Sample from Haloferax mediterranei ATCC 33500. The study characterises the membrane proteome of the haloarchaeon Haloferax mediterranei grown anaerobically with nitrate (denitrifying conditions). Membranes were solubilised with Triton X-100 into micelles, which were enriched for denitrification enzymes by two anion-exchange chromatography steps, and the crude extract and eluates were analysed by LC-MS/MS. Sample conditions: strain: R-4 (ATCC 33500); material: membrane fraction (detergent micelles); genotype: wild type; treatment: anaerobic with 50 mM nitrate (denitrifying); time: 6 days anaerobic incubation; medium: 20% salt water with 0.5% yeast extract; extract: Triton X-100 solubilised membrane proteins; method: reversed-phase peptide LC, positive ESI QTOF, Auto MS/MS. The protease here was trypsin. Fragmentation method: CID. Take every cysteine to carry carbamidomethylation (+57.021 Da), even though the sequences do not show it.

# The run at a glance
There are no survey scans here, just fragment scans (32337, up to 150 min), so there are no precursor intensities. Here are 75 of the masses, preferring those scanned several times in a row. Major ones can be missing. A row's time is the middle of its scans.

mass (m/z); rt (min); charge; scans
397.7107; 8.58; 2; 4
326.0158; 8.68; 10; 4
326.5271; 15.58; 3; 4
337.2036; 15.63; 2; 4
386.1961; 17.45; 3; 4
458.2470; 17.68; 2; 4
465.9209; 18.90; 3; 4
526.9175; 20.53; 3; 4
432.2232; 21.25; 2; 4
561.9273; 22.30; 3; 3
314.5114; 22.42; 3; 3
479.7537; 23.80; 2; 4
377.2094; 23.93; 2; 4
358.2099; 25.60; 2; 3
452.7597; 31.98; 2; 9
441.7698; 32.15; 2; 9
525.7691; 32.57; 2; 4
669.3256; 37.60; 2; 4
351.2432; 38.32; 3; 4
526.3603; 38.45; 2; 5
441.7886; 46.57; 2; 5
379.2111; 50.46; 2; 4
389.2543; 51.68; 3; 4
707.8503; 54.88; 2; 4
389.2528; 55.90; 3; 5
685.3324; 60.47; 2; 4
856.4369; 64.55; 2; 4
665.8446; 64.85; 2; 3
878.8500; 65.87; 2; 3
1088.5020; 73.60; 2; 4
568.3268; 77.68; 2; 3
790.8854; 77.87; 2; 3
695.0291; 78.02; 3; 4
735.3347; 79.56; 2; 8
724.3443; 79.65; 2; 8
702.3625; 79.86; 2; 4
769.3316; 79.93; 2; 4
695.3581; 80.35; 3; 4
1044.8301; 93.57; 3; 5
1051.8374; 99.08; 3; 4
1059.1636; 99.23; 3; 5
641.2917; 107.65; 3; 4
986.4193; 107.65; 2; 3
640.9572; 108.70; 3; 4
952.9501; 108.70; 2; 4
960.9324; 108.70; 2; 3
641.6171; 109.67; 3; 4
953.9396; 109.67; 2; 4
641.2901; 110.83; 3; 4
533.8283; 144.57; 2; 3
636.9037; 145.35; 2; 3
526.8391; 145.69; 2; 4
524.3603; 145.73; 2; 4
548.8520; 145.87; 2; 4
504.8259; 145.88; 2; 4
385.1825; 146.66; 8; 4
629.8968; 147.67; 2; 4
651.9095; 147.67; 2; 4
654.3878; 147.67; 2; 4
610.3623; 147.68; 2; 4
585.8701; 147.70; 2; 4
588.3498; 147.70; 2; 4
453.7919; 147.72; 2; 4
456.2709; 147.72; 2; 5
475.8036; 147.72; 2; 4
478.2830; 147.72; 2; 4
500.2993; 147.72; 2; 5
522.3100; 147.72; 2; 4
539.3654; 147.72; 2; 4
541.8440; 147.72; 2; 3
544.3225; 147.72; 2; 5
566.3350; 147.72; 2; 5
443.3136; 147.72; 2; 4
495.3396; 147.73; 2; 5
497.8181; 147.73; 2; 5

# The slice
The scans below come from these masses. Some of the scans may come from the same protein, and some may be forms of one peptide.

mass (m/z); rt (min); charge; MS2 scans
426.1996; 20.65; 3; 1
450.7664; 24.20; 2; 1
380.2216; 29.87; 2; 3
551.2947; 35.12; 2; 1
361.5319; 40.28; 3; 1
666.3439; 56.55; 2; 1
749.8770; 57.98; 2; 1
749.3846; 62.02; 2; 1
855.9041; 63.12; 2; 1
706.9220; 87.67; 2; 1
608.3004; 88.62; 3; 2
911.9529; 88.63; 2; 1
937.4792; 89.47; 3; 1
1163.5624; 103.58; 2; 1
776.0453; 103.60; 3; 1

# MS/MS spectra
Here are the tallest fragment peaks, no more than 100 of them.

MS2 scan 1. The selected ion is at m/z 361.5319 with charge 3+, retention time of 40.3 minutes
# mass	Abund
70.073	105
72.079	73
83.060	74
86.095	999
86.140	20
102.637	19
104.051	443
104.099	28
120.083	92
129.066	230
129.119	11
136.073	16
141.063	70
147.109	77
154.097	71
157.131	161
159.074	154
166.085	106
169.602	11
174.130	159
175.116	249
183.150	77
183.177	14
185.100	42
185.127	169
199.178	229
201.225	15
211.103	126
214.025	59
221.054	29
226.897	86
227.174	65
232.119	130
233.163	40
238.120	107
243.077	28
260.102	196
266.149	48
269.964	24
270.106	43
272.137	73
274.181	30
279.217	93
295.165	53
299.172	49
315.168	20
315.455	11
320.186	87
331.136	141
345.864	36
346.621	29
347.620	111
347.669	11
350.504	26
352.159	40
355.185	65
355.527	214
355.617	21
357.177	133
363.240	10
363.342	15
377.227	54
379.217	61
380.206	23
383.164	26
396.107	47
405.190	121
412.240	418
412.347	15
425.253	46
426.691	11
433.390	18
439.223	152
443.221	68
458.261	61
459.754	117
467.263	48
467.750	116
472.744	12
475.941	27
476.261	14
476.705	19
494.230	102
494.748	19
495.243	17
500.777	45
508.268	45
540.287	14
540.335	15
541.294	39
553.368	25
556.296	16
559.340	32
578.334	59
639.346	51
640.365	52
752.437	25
ID: MQAIVDHLR [95%]
Fragment assignments:
* 72.079 = immonium V
* 86.095 = immonium L/I
* 104.051 = immonium M
* 175.116 = y1
* 243.077 = b2-NH3
* 260.102 = b2
* 320.186 = y5++
* 331.136 = b3
* 352.159 = VDH internal
* 355.527 = precursor-H2O+++
* 412.240 = y7++
* 425.253 = y3
* 467.263 = y8-H2O++
* 467.750 = y8-NH3++
* 476.261 = y8++
* 540.287 = y4
* 639.346 = y5
* 752.437 = y6

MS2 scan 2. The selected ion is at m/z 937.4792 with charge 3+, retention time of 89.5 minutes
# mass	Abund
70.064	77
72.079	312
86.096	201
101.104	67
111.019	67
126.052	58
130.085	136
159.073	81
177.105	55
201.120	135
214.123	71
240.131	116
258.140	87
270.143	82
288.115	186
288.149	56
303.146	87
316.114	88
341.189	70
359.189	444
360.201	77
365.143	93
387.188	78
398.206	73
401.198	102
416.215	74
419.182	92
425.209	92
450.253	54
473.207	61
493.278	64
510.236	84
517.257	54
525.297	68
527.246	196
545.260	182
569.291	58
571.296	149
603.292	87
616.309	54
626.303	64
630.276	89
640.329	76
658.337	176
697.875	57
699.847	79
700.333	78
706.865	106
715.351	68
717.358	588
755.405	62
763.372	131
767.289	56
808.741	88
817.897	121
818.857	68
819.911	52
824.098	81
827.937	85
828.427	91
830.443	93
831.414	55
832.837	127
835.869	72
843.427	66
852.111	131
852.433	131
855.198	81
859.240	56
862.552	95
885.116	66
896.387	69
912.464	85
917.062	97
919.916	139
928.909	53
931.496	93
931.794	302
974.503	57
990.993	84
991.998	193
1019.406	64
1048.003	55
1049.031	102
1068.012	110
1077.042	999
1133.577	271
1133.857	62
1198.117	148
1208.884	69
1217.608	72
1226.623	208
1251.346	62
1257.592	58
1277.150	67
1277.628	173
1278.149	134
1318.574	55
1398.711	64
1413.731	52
ID: ASVTGEIGLDDVRVPEENVLPGVEGMK [99%]
Fragment assignments:
* 70.064 = immonium P
* 72.079 = immonium V
* 86.096 = immonium L/I
* 130.085 = y1-NH3
* 159.073 = b2
* 240.131 = b3-H2O
* 258.140 = b3
* 288.115 = TGE internal
* 359.189 = b4
* 387.188 = VTGE internal
* 398.206 = b5-H2O
* 401.198 = TGEI internal
* 416.215 = b5
* 517.257 = a6
* 527.246 = b6-H2O
* 545.260 = b6
* 603.292 = y6-NH3
* 640.329 = b7-H2O
* 658.337 = b7
* 697.875 = b14-H2O++
* 699.847 = y13++
* 700.333 = y7-NH3
* 706.865 = b14++
* 715.351 = b8
* 717.358 = y7
* 755.405 = b15++
* 819.911 = b16++
* 830.443 = y8
* 931.794 = precursor-NH3+++
* 990.993 = b19++
* 991.998 = y18++
* 1077.042 = y20++
* 1133.577 = y21++
* 1198.117 = y22++
* 1217.608 = y23-H2O++
* 1226.623 = y23++
* 1277.150 = y24++
* 1398.711 = y13

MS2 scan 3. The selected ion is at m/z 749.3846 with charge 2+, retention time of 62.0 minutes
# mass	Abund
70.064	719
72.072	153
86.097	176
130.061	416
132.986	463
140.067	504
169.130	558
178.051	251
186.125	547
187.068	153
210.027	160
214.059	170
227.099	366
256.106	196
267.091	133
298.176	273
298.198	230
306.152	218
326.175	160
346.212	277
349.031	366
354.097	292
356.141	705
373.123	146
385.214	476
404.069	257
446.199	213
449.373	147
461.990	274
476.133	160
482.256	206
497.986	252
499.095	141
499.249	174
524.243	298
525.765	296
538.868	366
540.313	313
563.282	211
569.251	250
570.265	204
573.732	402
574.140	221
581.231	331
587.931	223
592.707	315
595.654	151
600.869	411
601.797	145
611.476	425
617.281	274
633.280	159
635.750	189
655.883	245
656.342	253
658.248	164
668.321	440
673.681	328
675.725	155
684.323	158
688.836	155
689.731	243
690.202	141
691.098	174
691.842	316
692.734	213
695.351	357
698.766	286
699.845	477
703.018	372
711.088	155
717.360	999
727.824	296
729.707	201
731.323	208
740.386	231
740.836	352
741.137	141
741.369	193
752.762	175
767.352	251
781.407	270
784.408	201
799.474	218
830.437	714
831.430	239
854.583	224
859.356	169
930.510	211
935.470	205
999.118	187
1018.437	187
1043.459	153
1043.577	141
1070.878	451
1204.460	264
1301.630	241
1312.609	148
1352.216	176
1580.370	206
Relative to scan 2, the neutral mass is about 1312.66 Da lighter. Shared peaks include that scan's y7, y8 and y13++.
ID: VPEENVLPGVEGMK [99%]
Fragment assignments:
* 70.064 = immonium P
* 86.097 = immonium L/I
* 169.130 = a2
* 298.176 = a3
* 356.141 = PEE internal
* 446.199 = y4-H2O
* 563.282 = y5
* 569.251 = b5
* 668.321 = b6
* 699.845 = y13++
* 717.360 = y7
* 740.386 = precursor-H2O++
* 781.407 = b7
* 830.437 = y8
* 935.470 = b9
* 1301.630 = y12

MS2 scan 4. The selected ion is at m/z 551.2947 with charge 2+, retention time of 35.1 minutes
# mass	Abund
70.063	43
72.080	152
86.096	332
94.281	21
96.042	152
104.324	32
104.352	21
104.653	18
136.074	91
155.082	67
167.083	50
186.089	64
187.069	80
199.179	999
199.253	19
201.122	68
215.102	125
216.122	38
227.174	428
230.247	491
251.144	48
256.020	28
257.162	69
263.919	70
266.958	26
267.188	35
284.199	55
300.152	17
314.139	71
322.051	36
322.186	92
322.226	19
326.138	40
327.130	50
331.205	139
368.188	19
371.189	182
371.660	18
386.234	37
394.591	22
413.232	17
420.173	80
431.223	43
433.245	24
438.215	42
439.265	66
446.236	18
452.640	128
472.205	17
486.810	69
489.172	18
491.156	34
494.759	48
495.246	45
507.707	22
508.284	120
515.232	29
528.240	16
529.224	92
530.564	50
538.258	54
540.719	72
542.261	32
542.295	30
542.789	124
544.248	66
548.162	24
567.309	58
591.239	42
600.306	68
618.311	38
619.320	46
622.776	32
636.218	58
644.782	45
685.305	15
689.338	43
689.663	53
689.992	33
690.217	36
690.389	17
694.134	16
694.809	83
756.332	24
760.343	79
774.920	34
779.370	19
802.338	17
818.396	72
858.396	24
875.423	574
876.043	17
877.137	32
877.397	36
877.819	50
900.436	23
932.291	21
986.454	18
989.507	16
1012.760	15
ID: LIGEATADGVR [90%]
Fragment assignments:
* 72.080 = immonium V
* 86.096 = immonium L/I
* 187.069 = GE internal
* 199.179 = a2
* 227.174 = b2
* 257.162 = y2-NH3
* 284.199 = b3
* 331.205 = y3
* 371.189 = IGEA internal
* 413.232 = b4
* 438.215 = y9++
* 446.236 = y4
* 494.759 = y10++
* 542.295 = precursor-H2O++
* 542.789 = precursor-NH3++
* 567.309 = b6-H2O
* 600.306 = y6-H2O
* 618.311 = y6
* 818.396 = y8
* 858.396 = y9-NH3
* 875.423 = y9

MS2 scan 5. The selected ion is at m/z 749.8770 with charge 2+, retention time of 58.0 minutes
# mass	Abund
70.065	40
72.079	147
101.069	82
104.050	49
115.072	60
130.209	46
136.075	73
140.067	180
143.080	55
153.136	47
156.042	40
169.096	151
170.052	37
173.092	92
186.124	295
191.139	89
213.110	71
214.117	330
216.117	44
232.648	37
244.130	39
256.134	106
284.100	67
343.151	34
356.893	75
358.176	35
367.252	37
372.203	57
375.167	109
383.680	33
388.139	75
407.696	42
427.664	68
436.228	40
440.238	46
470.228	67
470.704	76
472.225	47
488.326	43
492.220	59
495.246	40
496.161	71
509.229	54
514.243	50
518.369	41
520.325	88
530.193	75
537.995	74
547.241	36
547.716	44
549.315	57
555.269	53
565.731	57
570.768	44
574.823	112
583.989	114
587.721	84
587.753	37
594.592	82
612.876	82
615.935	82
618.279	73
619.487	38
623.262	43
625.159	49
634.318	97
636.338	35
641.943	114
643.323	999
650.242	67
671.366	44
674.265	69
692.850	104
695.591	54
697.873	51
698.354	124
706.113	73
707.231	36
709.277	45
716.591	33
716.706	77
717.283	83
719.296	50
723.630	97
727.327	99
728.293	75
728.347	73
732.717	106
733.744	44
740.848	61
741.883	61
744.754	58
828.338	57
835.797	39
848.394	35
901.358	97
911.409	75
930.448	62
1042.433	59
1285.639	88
ID: no reliable match

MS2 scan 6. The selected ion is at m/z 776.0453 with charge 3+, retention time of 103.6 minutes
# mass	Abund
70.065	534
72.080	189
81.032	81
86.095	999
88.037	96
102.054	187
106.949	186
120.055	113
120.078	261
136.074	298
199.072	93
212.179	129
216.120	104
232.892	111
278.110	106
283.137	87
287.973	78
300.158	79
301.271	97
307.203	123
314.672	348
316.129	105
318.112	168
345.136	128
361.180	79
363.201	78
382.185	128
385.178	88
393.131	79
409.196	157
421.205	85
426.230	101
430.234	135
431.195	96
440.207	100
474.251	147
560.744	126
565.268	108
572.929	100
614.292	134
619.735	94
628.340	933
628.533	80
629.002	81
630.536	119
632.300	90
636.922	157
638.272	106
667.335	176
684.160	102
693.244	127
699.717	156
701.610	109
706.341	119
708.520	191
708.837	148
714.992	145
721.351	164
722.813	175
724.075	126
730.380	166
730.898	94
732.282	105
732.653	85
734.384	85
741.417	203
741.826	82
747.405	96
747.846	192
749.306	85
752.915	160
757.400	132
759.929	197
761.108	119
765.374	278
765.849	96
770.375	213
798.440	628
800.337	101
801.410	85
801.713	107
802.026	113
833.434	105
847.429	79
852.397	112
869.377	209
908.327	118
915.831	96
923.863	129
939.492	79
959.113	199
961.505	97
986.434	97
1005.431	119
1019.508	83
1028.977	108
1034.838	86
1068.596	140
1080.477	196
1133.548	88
ID: MGELGFYAPNLDGYGLPGLGER [90%]
Fragment assignments:
* 70.065 = immonium P
* 86.095 = immonium L/I
* 102.054 = immonium E
* 120.078 = immonium F
* 136.074 = immonium Y
* 278.110 = GYG internal
* 283.137 = APN internal
* 314.672 = y6++
* 318.112 = b3
* 361.180 = y3
* 431.195 = b4
* 628.340 = y6
* 741.417 = y7
* 770.375 = precursor-NH3+++
* 798.440 = y8
* 869.377 = b8
* 961.505 = y9
* 1080.477 = b10
* 1133.548 = y11

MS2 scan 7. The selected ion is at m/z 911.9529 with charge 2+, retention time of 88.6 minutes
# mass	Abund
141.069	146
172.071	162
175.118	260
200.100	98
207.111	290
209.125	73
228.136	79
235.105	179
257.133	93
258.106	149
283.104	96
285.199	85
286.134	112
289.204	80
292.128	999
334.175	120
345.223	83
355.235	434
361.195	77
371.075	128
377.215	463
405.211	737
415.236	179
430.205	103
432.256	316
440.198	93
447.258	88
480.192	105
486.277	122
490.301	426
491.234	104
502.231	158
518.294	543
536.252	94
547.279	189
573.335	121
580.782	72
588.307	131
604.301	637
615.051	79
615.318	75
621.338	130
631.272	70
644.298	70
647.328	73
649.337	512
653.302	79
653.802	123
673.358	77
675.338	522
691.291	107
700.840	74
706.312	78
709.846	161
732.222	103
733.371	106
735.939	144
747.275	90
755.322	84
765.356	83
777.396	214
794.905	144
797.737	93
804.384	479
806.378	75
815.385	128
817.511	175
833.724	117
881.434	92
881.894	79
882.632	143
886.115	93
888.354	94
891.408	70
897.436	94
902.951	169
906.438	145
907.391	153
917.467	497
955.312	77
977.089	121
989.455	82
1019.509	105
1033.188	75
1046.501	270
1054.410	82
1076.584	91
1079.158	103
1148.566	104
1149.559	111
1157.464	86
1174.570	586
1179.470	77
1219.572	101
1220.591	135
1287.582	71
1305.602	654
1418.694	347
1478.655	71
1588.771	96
ID: AYGLLMQELEAGDSGLR [99%]
Fragment assignments:
* 175.118 = y1
* 207.111 = a2
* 235.105 = b2
* 258.106 = QE internal
* 292.128 = b3
* 334.175 = YGL internal
* 345.223 = y3
* 377.215 = a4
* 405.211 = b4
* 415.236 = y4-NH3
* 432.256 = y4
* 447.258 = YGLL internal
* 490.301 = a5
* 502.231 = LMQE internal
* 518.294 = b5
* 547.279 = y5
* 604.301 = y6
* 621.338 = a6
* 644.298 = y12-H2O++
* 649.337 = b6
* 653.302 = y12++
* 653.802 = y12++ isotope
* 675.338 = y7
* 700.840 = y13-H2O++
* 709.846 = y13++
* 777.396 = b7
* 794.905 = y15++
* 804.384 = y8
* 902.951 = precursor-H2O++
* 906.438 = b8
* 917.467 = y9
* 1019.509 = b9
* 1046.501 = y10
* 1148.566 = b10
* 1174.570 = y11
* 1219.572 = b11
* 1287.582 = y12-H2O
* 1305.602 = y12
* 1418.694 = y13
* 1478.655 = b14
* 1588.771 = y15

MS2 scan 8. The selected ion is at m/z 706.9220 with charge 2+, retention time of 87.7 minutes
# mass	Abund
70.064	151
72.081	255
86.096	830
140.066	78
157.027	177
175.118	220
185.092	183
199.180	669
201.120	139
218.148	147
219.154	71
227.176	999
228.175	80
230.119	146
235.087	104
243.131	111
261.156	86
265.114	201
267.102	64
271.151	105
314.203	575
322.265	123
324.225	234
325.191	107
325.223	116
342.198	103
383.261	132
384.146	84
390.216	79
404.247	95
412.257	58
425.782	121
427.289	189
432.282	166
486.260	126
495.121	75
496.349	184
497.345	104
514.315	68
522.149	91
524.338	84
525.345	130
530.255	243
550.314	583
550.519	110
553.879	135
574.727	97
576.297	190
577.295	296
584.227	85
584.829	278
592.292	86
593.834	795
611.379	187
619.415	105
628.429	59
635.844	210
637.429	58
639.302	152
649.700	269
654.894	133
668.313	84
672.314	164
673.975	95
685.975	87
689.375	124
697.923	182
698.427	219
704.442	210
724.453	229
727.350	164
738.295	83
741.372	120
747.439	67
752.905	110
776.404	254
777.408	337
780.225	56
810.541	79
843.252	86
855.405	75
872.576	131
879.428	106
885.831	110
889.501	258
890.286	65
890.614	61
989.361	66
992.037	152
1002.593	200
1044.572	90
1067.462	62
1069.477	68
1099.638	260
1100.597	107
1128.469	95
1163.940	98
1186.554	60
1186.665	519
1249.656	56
ID: LISPLISLGDSVAK [99%]
Fragment assignments:
* 70.064 = immonium P
* 72.081 = immonium V
* 86.096 = immonium L/I
* 185.092 = SP internal
* 199.180 = a2
* 201.120 = y2-NH3
* 218.148 = y2
* 227.176 = b2
* 314.203 = b3
* 324.225 = PLI internal
* 404.247 = y4
* 427.289 = LISL internal
* 496.349 = a5
* 524.338 = b5
* 550.314 = y11++
* 576.297 = y6
* 584.829 = y12-H2O++
* 593.834 = y12++
* 619.415 = b6-H2O
* 637.429 = b6
* 689.375 = y7
* 697.923 = precursor-H2O++
* 698.427 = precursor-H2O++ isotope
* 724.453 = b7
* 776.404 = y8
* 889.501 = y9
* 1002.593 = y10
* 1099.638 = y11
* 1186.665 = y12

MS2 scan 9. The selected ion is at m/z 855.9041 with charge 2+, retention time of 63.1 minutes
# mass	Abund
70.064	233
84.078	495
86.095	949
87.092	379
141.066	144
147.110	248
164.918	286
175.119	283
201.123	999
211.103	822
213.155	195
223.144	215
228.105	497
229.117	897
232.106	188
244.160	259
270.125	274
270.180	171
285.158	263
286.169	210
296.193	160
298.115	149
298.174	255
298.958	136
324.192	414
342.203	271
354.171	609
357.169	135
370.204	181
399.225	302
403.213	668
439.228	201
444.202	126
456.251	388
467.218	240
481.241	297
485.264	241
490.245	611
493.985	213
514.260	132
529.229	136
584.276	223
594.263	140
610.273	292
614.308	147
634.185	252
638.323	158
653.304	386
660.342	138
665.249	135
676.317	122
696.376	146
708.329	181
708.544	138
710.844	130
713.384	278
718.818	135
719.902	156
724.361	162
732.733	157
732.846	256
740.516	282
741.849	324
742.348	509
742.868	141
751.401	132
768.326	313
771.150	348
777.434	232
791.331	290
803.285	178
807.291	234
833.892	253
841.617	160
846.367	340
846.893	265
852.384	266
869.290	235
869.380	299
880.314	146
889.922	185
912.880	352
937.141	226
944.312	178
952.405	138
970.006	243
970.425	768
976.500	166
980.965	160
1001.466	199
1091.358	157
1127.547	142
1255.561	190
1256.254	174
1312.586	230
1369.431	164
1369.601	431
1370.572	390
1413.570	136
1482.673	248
ID: EVLGGN(deam)GITTDYSPMR [95%]
Fragment assignments:
* 70.064 = immonium P
* 86.095 = immonium L/I
* 175.119 = y1
* 201.123 = a2
* 229.117 = b2
* 270.180 = VLG internal
* 324.192 = b3-H2O
* 342.203 = b3
* 399.225 = b4
* 403.213 = y3
* 456.251 = b5
* 490.245 = y4
* 610.273 = b7-H2O
* 653.304 = y5
* 724.361 = b8-NH3
* 732.846 = y14-H2O++
* 741.849 = y14++
* 742.348 = y14++ isotope
* 768.326 = y6
* 846.893 = precursor-H2O++
* 869.380 = y7
* 952.405 = y8-H2O
* 970.425 = y8
* 1255.561 = y11
* 1312.586 = y12
* 1369.601 = y13
* 1482.673 = y14

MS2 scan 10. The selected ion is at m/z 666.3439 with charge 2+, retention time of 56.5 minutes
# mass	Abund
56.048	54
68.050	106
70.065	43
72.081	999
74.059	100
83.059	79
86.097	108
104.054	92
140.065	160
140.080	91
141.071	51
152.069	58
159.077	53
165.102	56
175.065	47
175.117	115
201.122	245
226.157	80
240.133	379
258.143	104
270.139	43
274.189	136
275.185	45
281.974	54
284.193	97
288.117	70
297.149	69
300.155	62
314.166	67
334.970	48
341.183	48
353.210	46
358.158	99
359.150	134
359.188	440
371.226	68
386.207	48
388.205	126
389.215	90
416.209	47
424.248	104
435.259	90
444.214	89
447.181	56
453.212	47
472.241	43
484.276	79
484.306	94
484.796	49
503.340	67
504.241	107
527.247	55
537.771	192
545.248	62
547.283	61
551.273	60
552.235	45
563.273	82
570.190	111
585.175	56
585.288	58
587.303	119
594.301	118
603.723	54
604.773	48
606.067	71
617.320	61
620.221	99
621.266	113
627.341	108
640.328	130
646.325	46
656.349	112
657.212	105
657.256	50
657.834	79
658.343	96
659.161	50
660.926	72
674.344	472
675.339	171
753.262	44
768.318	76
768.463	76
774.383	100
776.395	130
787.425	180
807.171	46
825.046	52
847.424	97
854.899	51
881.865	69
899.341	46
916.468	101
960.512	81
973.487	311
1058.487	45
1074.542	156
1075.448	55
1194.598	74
Relative to scan 2, the neutral mass is about 1478.74 Da lighter. The peaks in common include that scan's b2, b3, b4, b5, b6 and b7. Moved by the same mass, divided by the ion's charge: that scan's y24++ to 537.771 (y10++ here).
ID: ASVTGEIGLDDVR [99%]
Fragment assignments:
* 72.081 = immonium V
* 74.059 = immonium T
* 86.097 = immonium L/I
* 159.077 = b2
* 175.117 = y1
* 201.122 = VT internal
* 240.133 = b3-H2O
* 258.143 = b3
* 274.189 = y2
* 284.193 = IGL internal
* 288.117 = TGE internal
* 300.155 = GEI internal
* 341.183 = b4-H2O
* 359.188 = b4
* 389.215 = y3
* 416.209 = b5
* 504.241 = y4
* 527.247 = b6-H2O
* 537.771 = y10++
* 545.248 = b6
* 587.303 = y11++
* 617.320 = y5
* 640.328 = b7-H2O
* 657.834 = precursor-NH3++
* 658.343 = b7
* 674.344 = y6
* 787.425 = y7
* 916.468 = y8
* 973.487 = y9
* 1058.487 = b11
* 1074.542 = y10

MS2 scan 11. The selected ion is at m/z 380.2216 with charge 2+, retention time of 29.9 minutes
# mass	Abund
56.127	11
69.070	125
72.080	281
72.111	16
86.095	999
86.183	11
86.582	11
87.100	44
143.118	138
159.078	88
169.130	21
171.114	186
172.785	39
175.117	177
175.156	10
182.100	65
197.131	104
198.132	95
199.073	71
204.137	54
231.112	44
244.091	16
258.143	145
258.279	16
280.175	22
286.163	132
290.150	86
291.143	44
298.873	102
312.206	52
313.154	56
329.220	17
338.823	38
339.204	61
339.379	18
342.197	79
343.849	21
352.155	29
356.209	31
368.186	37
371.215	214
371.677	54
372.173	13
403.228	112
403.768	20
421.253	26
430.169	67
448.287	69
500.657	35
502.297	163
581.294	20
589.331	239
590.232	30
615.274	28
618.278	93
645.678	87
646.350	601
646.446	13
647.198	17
ID: IGSVLDR [99%]
Fragment assignments:
* 72.080 = immonium V
* 86.095 = immonium L/I
* 87.100 = immonium L/I isotope
* 143.118 = a2
* 171.114 = b2
* 175.117 = y1
* 258.143 = b3
* 286.163 = y5-H2O++
* 290.150 = y2
* 339.204 = b4-H2O
* 371.215 = precursor-H2O++
* 403.228 = y3
* 502.297 = y4
* 589.331 = y5
* 646.350 = y6

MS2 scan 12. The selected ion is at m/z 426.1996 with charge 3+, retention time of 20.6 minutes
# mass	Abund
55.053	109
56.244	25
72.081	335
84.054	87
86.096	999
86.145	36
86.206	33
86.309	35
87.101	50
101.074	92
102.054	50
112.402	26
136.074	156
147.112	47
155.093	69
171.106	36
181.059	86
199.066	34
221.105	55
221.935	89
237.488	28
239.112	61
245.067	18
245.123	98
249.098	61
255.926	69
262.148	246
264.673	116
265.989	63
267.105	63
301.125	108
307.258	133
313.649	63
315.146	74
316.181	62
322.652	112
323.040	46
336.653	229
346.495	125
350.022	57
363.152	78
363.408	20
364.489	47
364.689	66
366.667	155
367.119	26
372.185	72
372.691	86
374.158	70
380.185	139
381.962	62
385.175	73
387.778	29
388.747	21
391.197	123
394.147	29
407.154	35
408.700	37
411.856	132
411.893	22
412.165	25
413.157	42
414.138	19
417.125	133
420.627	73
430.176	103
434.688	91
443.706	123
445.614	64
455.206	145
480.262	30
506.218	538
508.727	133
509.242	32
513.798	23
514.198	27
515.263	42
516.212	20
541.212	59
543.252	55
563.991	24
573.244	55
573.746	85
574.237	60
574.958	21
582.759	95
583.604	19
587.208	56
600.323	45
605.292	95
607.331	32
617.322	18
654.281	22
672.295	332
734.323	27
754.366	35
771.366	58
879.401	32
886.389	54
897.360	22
ID: IEHYEVDESR [99%]
Fragment assignments:
* 72.081 = immonium V
* 86.096 = immonium L/I
* 102.054 = immonium E
* 136.074 = immonium Y
* 245.123 = y2-NH3
* 262.148 = y2
* 336.653 = b5++
* 380.185 = b3
* 391.197 = y3
* 434.688 = b7-H2O++
* 443.706 = b7++
* 506.218 = y4
* 508.727 = y8-H2O++
* 543.252 = b4
* 573.244 = y9-H2O++
* 573.746 = y9-NH3++
* 605.292 = y5
* 654.281 = b5-H2O
* 672.295 = b5
* 734.323 = y6
* 771.366 = b6
* 879.401 = y7-H2O
* 886.389 = b7

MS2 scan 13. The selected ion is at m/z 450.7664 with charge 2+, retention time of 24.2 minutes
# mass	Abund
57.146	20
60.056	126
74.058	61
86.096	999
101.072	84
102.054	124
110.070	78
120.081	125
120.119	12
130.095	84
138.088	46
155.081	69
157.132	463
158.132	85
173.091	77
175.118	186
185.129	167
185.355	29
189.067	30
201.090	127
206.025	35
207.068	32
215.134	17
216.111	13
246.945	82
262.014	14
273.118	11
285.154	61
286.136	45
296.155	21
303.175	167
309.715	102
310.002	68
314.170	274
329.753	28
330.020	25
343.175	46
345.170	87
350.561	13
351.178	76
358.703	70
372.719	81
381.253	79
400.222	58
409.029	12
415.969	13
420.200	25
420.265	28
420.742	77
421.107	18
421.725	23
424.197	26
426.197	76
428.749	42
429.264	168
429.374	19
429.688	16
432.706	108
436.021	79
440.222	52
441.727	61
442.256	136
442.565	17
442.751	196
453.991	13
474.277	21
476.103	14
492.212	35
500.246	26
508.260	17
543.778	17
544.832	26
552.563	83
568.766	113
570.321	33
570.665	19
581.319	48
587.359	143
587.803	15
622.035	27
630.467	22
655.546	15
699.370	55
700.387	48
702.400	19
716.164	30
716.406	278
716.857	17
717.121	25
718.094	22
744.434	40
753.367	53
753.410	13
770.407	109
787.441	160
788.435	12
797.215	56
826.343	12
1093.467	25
ID: LAELK(carb)QR [90%]
Fragment assignments:
* 86.096 = immonium L/I
* 101.072 = immonium Q
* 102.054 = immonium E
* 157.132 = a2
* 175.118 = y1
* 185.129 = b2
* 296.155 = b3-H2O
* 303.175 = y2
* 314.170 = b3
* 358.703 = y5++
* 442.256 = precursor-NH3++
* 474.277 = y3
* 581.319 = b5-NH3
* 587.359 = y4
* 699.370 = y5-NH3
* 716.406 = y5
* 770.407 = y6-NH3
* 787.441 = y6

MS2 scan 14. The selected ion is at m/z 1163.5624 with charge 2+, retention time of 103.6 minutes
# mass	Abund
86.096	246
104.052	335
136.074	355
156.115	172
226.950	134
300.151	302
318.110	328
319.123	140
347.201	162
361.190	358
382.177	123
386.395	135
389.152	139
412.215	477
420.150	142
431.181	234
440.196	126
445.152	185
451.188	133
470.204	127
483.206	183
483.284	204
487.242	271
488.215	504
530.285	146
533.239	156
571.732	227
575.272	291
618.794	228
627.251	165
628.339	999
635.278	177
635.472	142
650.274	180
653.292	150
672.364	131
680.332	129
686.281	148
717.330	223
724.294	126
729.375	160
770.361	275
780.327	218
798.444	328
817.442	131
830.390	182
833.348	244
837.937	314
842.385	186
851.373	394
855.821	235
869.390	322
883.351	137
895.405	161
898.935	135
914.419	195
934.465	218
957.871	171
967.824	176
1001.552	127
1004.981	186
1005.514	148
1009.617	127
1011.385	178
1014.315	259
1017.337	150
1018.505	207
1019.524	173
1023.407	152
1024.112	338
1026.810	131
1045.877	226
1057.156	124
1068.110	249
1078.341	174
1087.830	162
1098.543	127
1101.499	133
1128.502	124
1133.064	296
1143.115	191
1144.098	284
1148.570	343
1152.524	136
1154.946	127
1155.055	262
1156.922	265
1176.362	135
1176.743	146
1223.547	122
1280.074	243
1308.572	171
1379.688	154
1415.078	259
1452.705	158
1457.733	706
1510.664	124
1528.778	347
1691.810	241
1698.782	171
Same neutral mass as scan 6, in a different charge state and at about the same time. Recurring here: scan 6's b3, b8, y6 and y8.
ID: MGELGFYAPNLDGYGLPGLGER [90%]
Fragment assignments:
* 86.096 = immonium L/I
* 104.052 = immonium M
* 136.074 = immonium Y
* 318.110 = b3
* 382.177 = FYA internal
* 470.204 = b5-H2O
* 488.215 = b5
* 628.339 = y6
* 635.278 = b6
* 729.375 = y14++
* 780.327 = b7-H2O
* 798.444 = y8
* 851.373 = b8-H2O
* 869.390 = b8
* 1155.055 = precursor-NH3++
* 1308.572 = b12
* 1457.733 = y14
* 1510.664 = b14-H2O
* 1528.778 = y15
* 1691.810 = y16
* 1698.782 = b16

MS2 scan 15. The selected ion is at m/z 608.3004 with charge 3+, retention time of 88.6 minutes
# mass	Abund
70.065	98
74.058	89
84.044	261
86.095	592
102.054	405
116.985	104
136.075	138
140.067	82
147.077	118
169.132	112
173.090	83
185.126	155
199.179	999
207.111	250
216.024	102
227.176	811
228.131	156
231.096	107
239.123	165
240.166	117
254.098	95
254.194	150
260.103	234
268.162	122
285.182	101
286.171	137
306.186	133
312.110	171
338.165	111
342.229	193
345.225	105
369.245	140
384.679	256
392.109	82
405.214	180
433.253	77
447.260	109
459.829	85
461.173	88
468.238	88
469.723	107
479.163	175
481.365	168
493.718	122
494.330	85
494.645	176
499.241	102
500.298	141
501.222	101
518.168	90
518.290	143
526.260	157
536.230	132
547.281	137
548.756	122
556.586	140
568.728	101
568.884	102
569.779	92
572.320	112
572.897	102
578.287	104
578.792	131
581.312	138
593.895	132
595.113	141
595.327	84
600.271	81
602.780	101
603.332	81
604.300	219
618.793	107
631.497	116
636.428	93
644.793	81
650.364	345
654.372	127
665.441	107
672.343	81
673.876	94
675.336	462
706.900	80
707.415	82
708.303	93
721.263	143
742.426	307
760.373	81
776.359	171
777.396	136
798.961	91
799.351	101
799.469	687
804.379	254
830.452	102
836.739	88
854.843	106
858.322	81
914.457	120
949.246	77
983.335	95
Same neutral mass as scan 7, in a different charge state and at about the same time. Shared peaks include that scan's b4, b5, b7, y3, y5, y6, y7 and y8.
ID: AYGLLMQELEAGDSGLR [90%]
Fragment assignments:
* 84.044 = immonium E-H2O
* 86.095 = immonium L/I
* 102.054 = immonium E
* 136.075 = immonium Y
* 207.111 = a2
* 345.225 = y3
* 405.214 = b4
* 518.290 = b5
* 547.281 = y5
* 578.792 = y11-H2O++
* 604.300 = y6
* 644.793 = y12-NH3++
* 675.336 = y7
* 760.373 = b7-NH3
* 777.396 = b7
* 804.379 = y8

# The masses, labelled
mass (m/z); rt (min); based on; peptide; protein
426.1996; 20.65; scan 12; IEHYEVDESR; ATPase involved in flagella biogenesis (I3R0K0)
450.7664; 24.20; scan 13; LAELK(carb)QR; glutaryl-CoA dehydrogenase (ETF) (I3R142)
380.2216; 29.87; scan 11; IGSVLDR; imd3
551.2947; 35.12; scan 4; LIGEATADGVR; hom
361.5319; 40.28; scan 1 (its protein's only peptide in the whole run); MQAIVDHLR; 4-phosphopantoate--beta-alanine ligase (I3R2A1) (rests on one peptide)
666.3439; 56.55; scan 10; ASVTGEIGLDDVR; glutaryl-CoA dehydrogenase (ETF) (I3R142)
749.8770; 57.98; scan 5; unlabelled; -
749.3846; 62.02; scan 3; VPEENVLPGVEGMK; glutaryl-CoA dehydrogenase (ETF) (I3R142)
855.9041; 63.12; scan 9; EVLGGN(deam)GITTDYSPMR; glutaryl-CoA dehydrogenase (ETF) (I3R142)
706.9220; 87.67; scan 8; LISPLISLGDSVAK; imd3
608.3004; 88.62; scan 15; AYGLLMQELEAGDSGLR; glutaryl-CoA dehydrogenase (ETF) (I3R142)
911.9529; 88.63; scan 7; AYGLLMQELEAGDSGLR; glutaryl-CoA dehydrogenase (ETF) (I3R142)
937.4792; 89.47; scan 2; ASVTGEIGLDDVRVPEENVLPGVEGMK; glutaryl-CoA dehydrogenase (ETF) (I3R142)
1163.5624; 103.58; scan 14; MGELGFYAPNLDGYGLPGLGER; glutaryl-CoA dehydrogenase (ETF) (I3R142)
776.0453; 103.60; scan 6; MGELGFYAPNLDGYGLPGLGER; glutaryl-CoA dehydrogenase (ETF) (I3R142)

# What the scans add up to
- Scans 2, 3, 6, 7, 9, 10, 13, 14 and 15: 7 peptides of glutaryl-CoA dehydrogenase (ETF) (acd_1, I3R142). These scans cover residues 51-89, 210-236, 305-311 and 339-354 of its 387 residues.
- Scans 8 and 11: 2 peptides of HlyC/CorC family transporter (imd3, I3R6M8). These scans cover residues 146-159 and 191-197 of its 358 residues.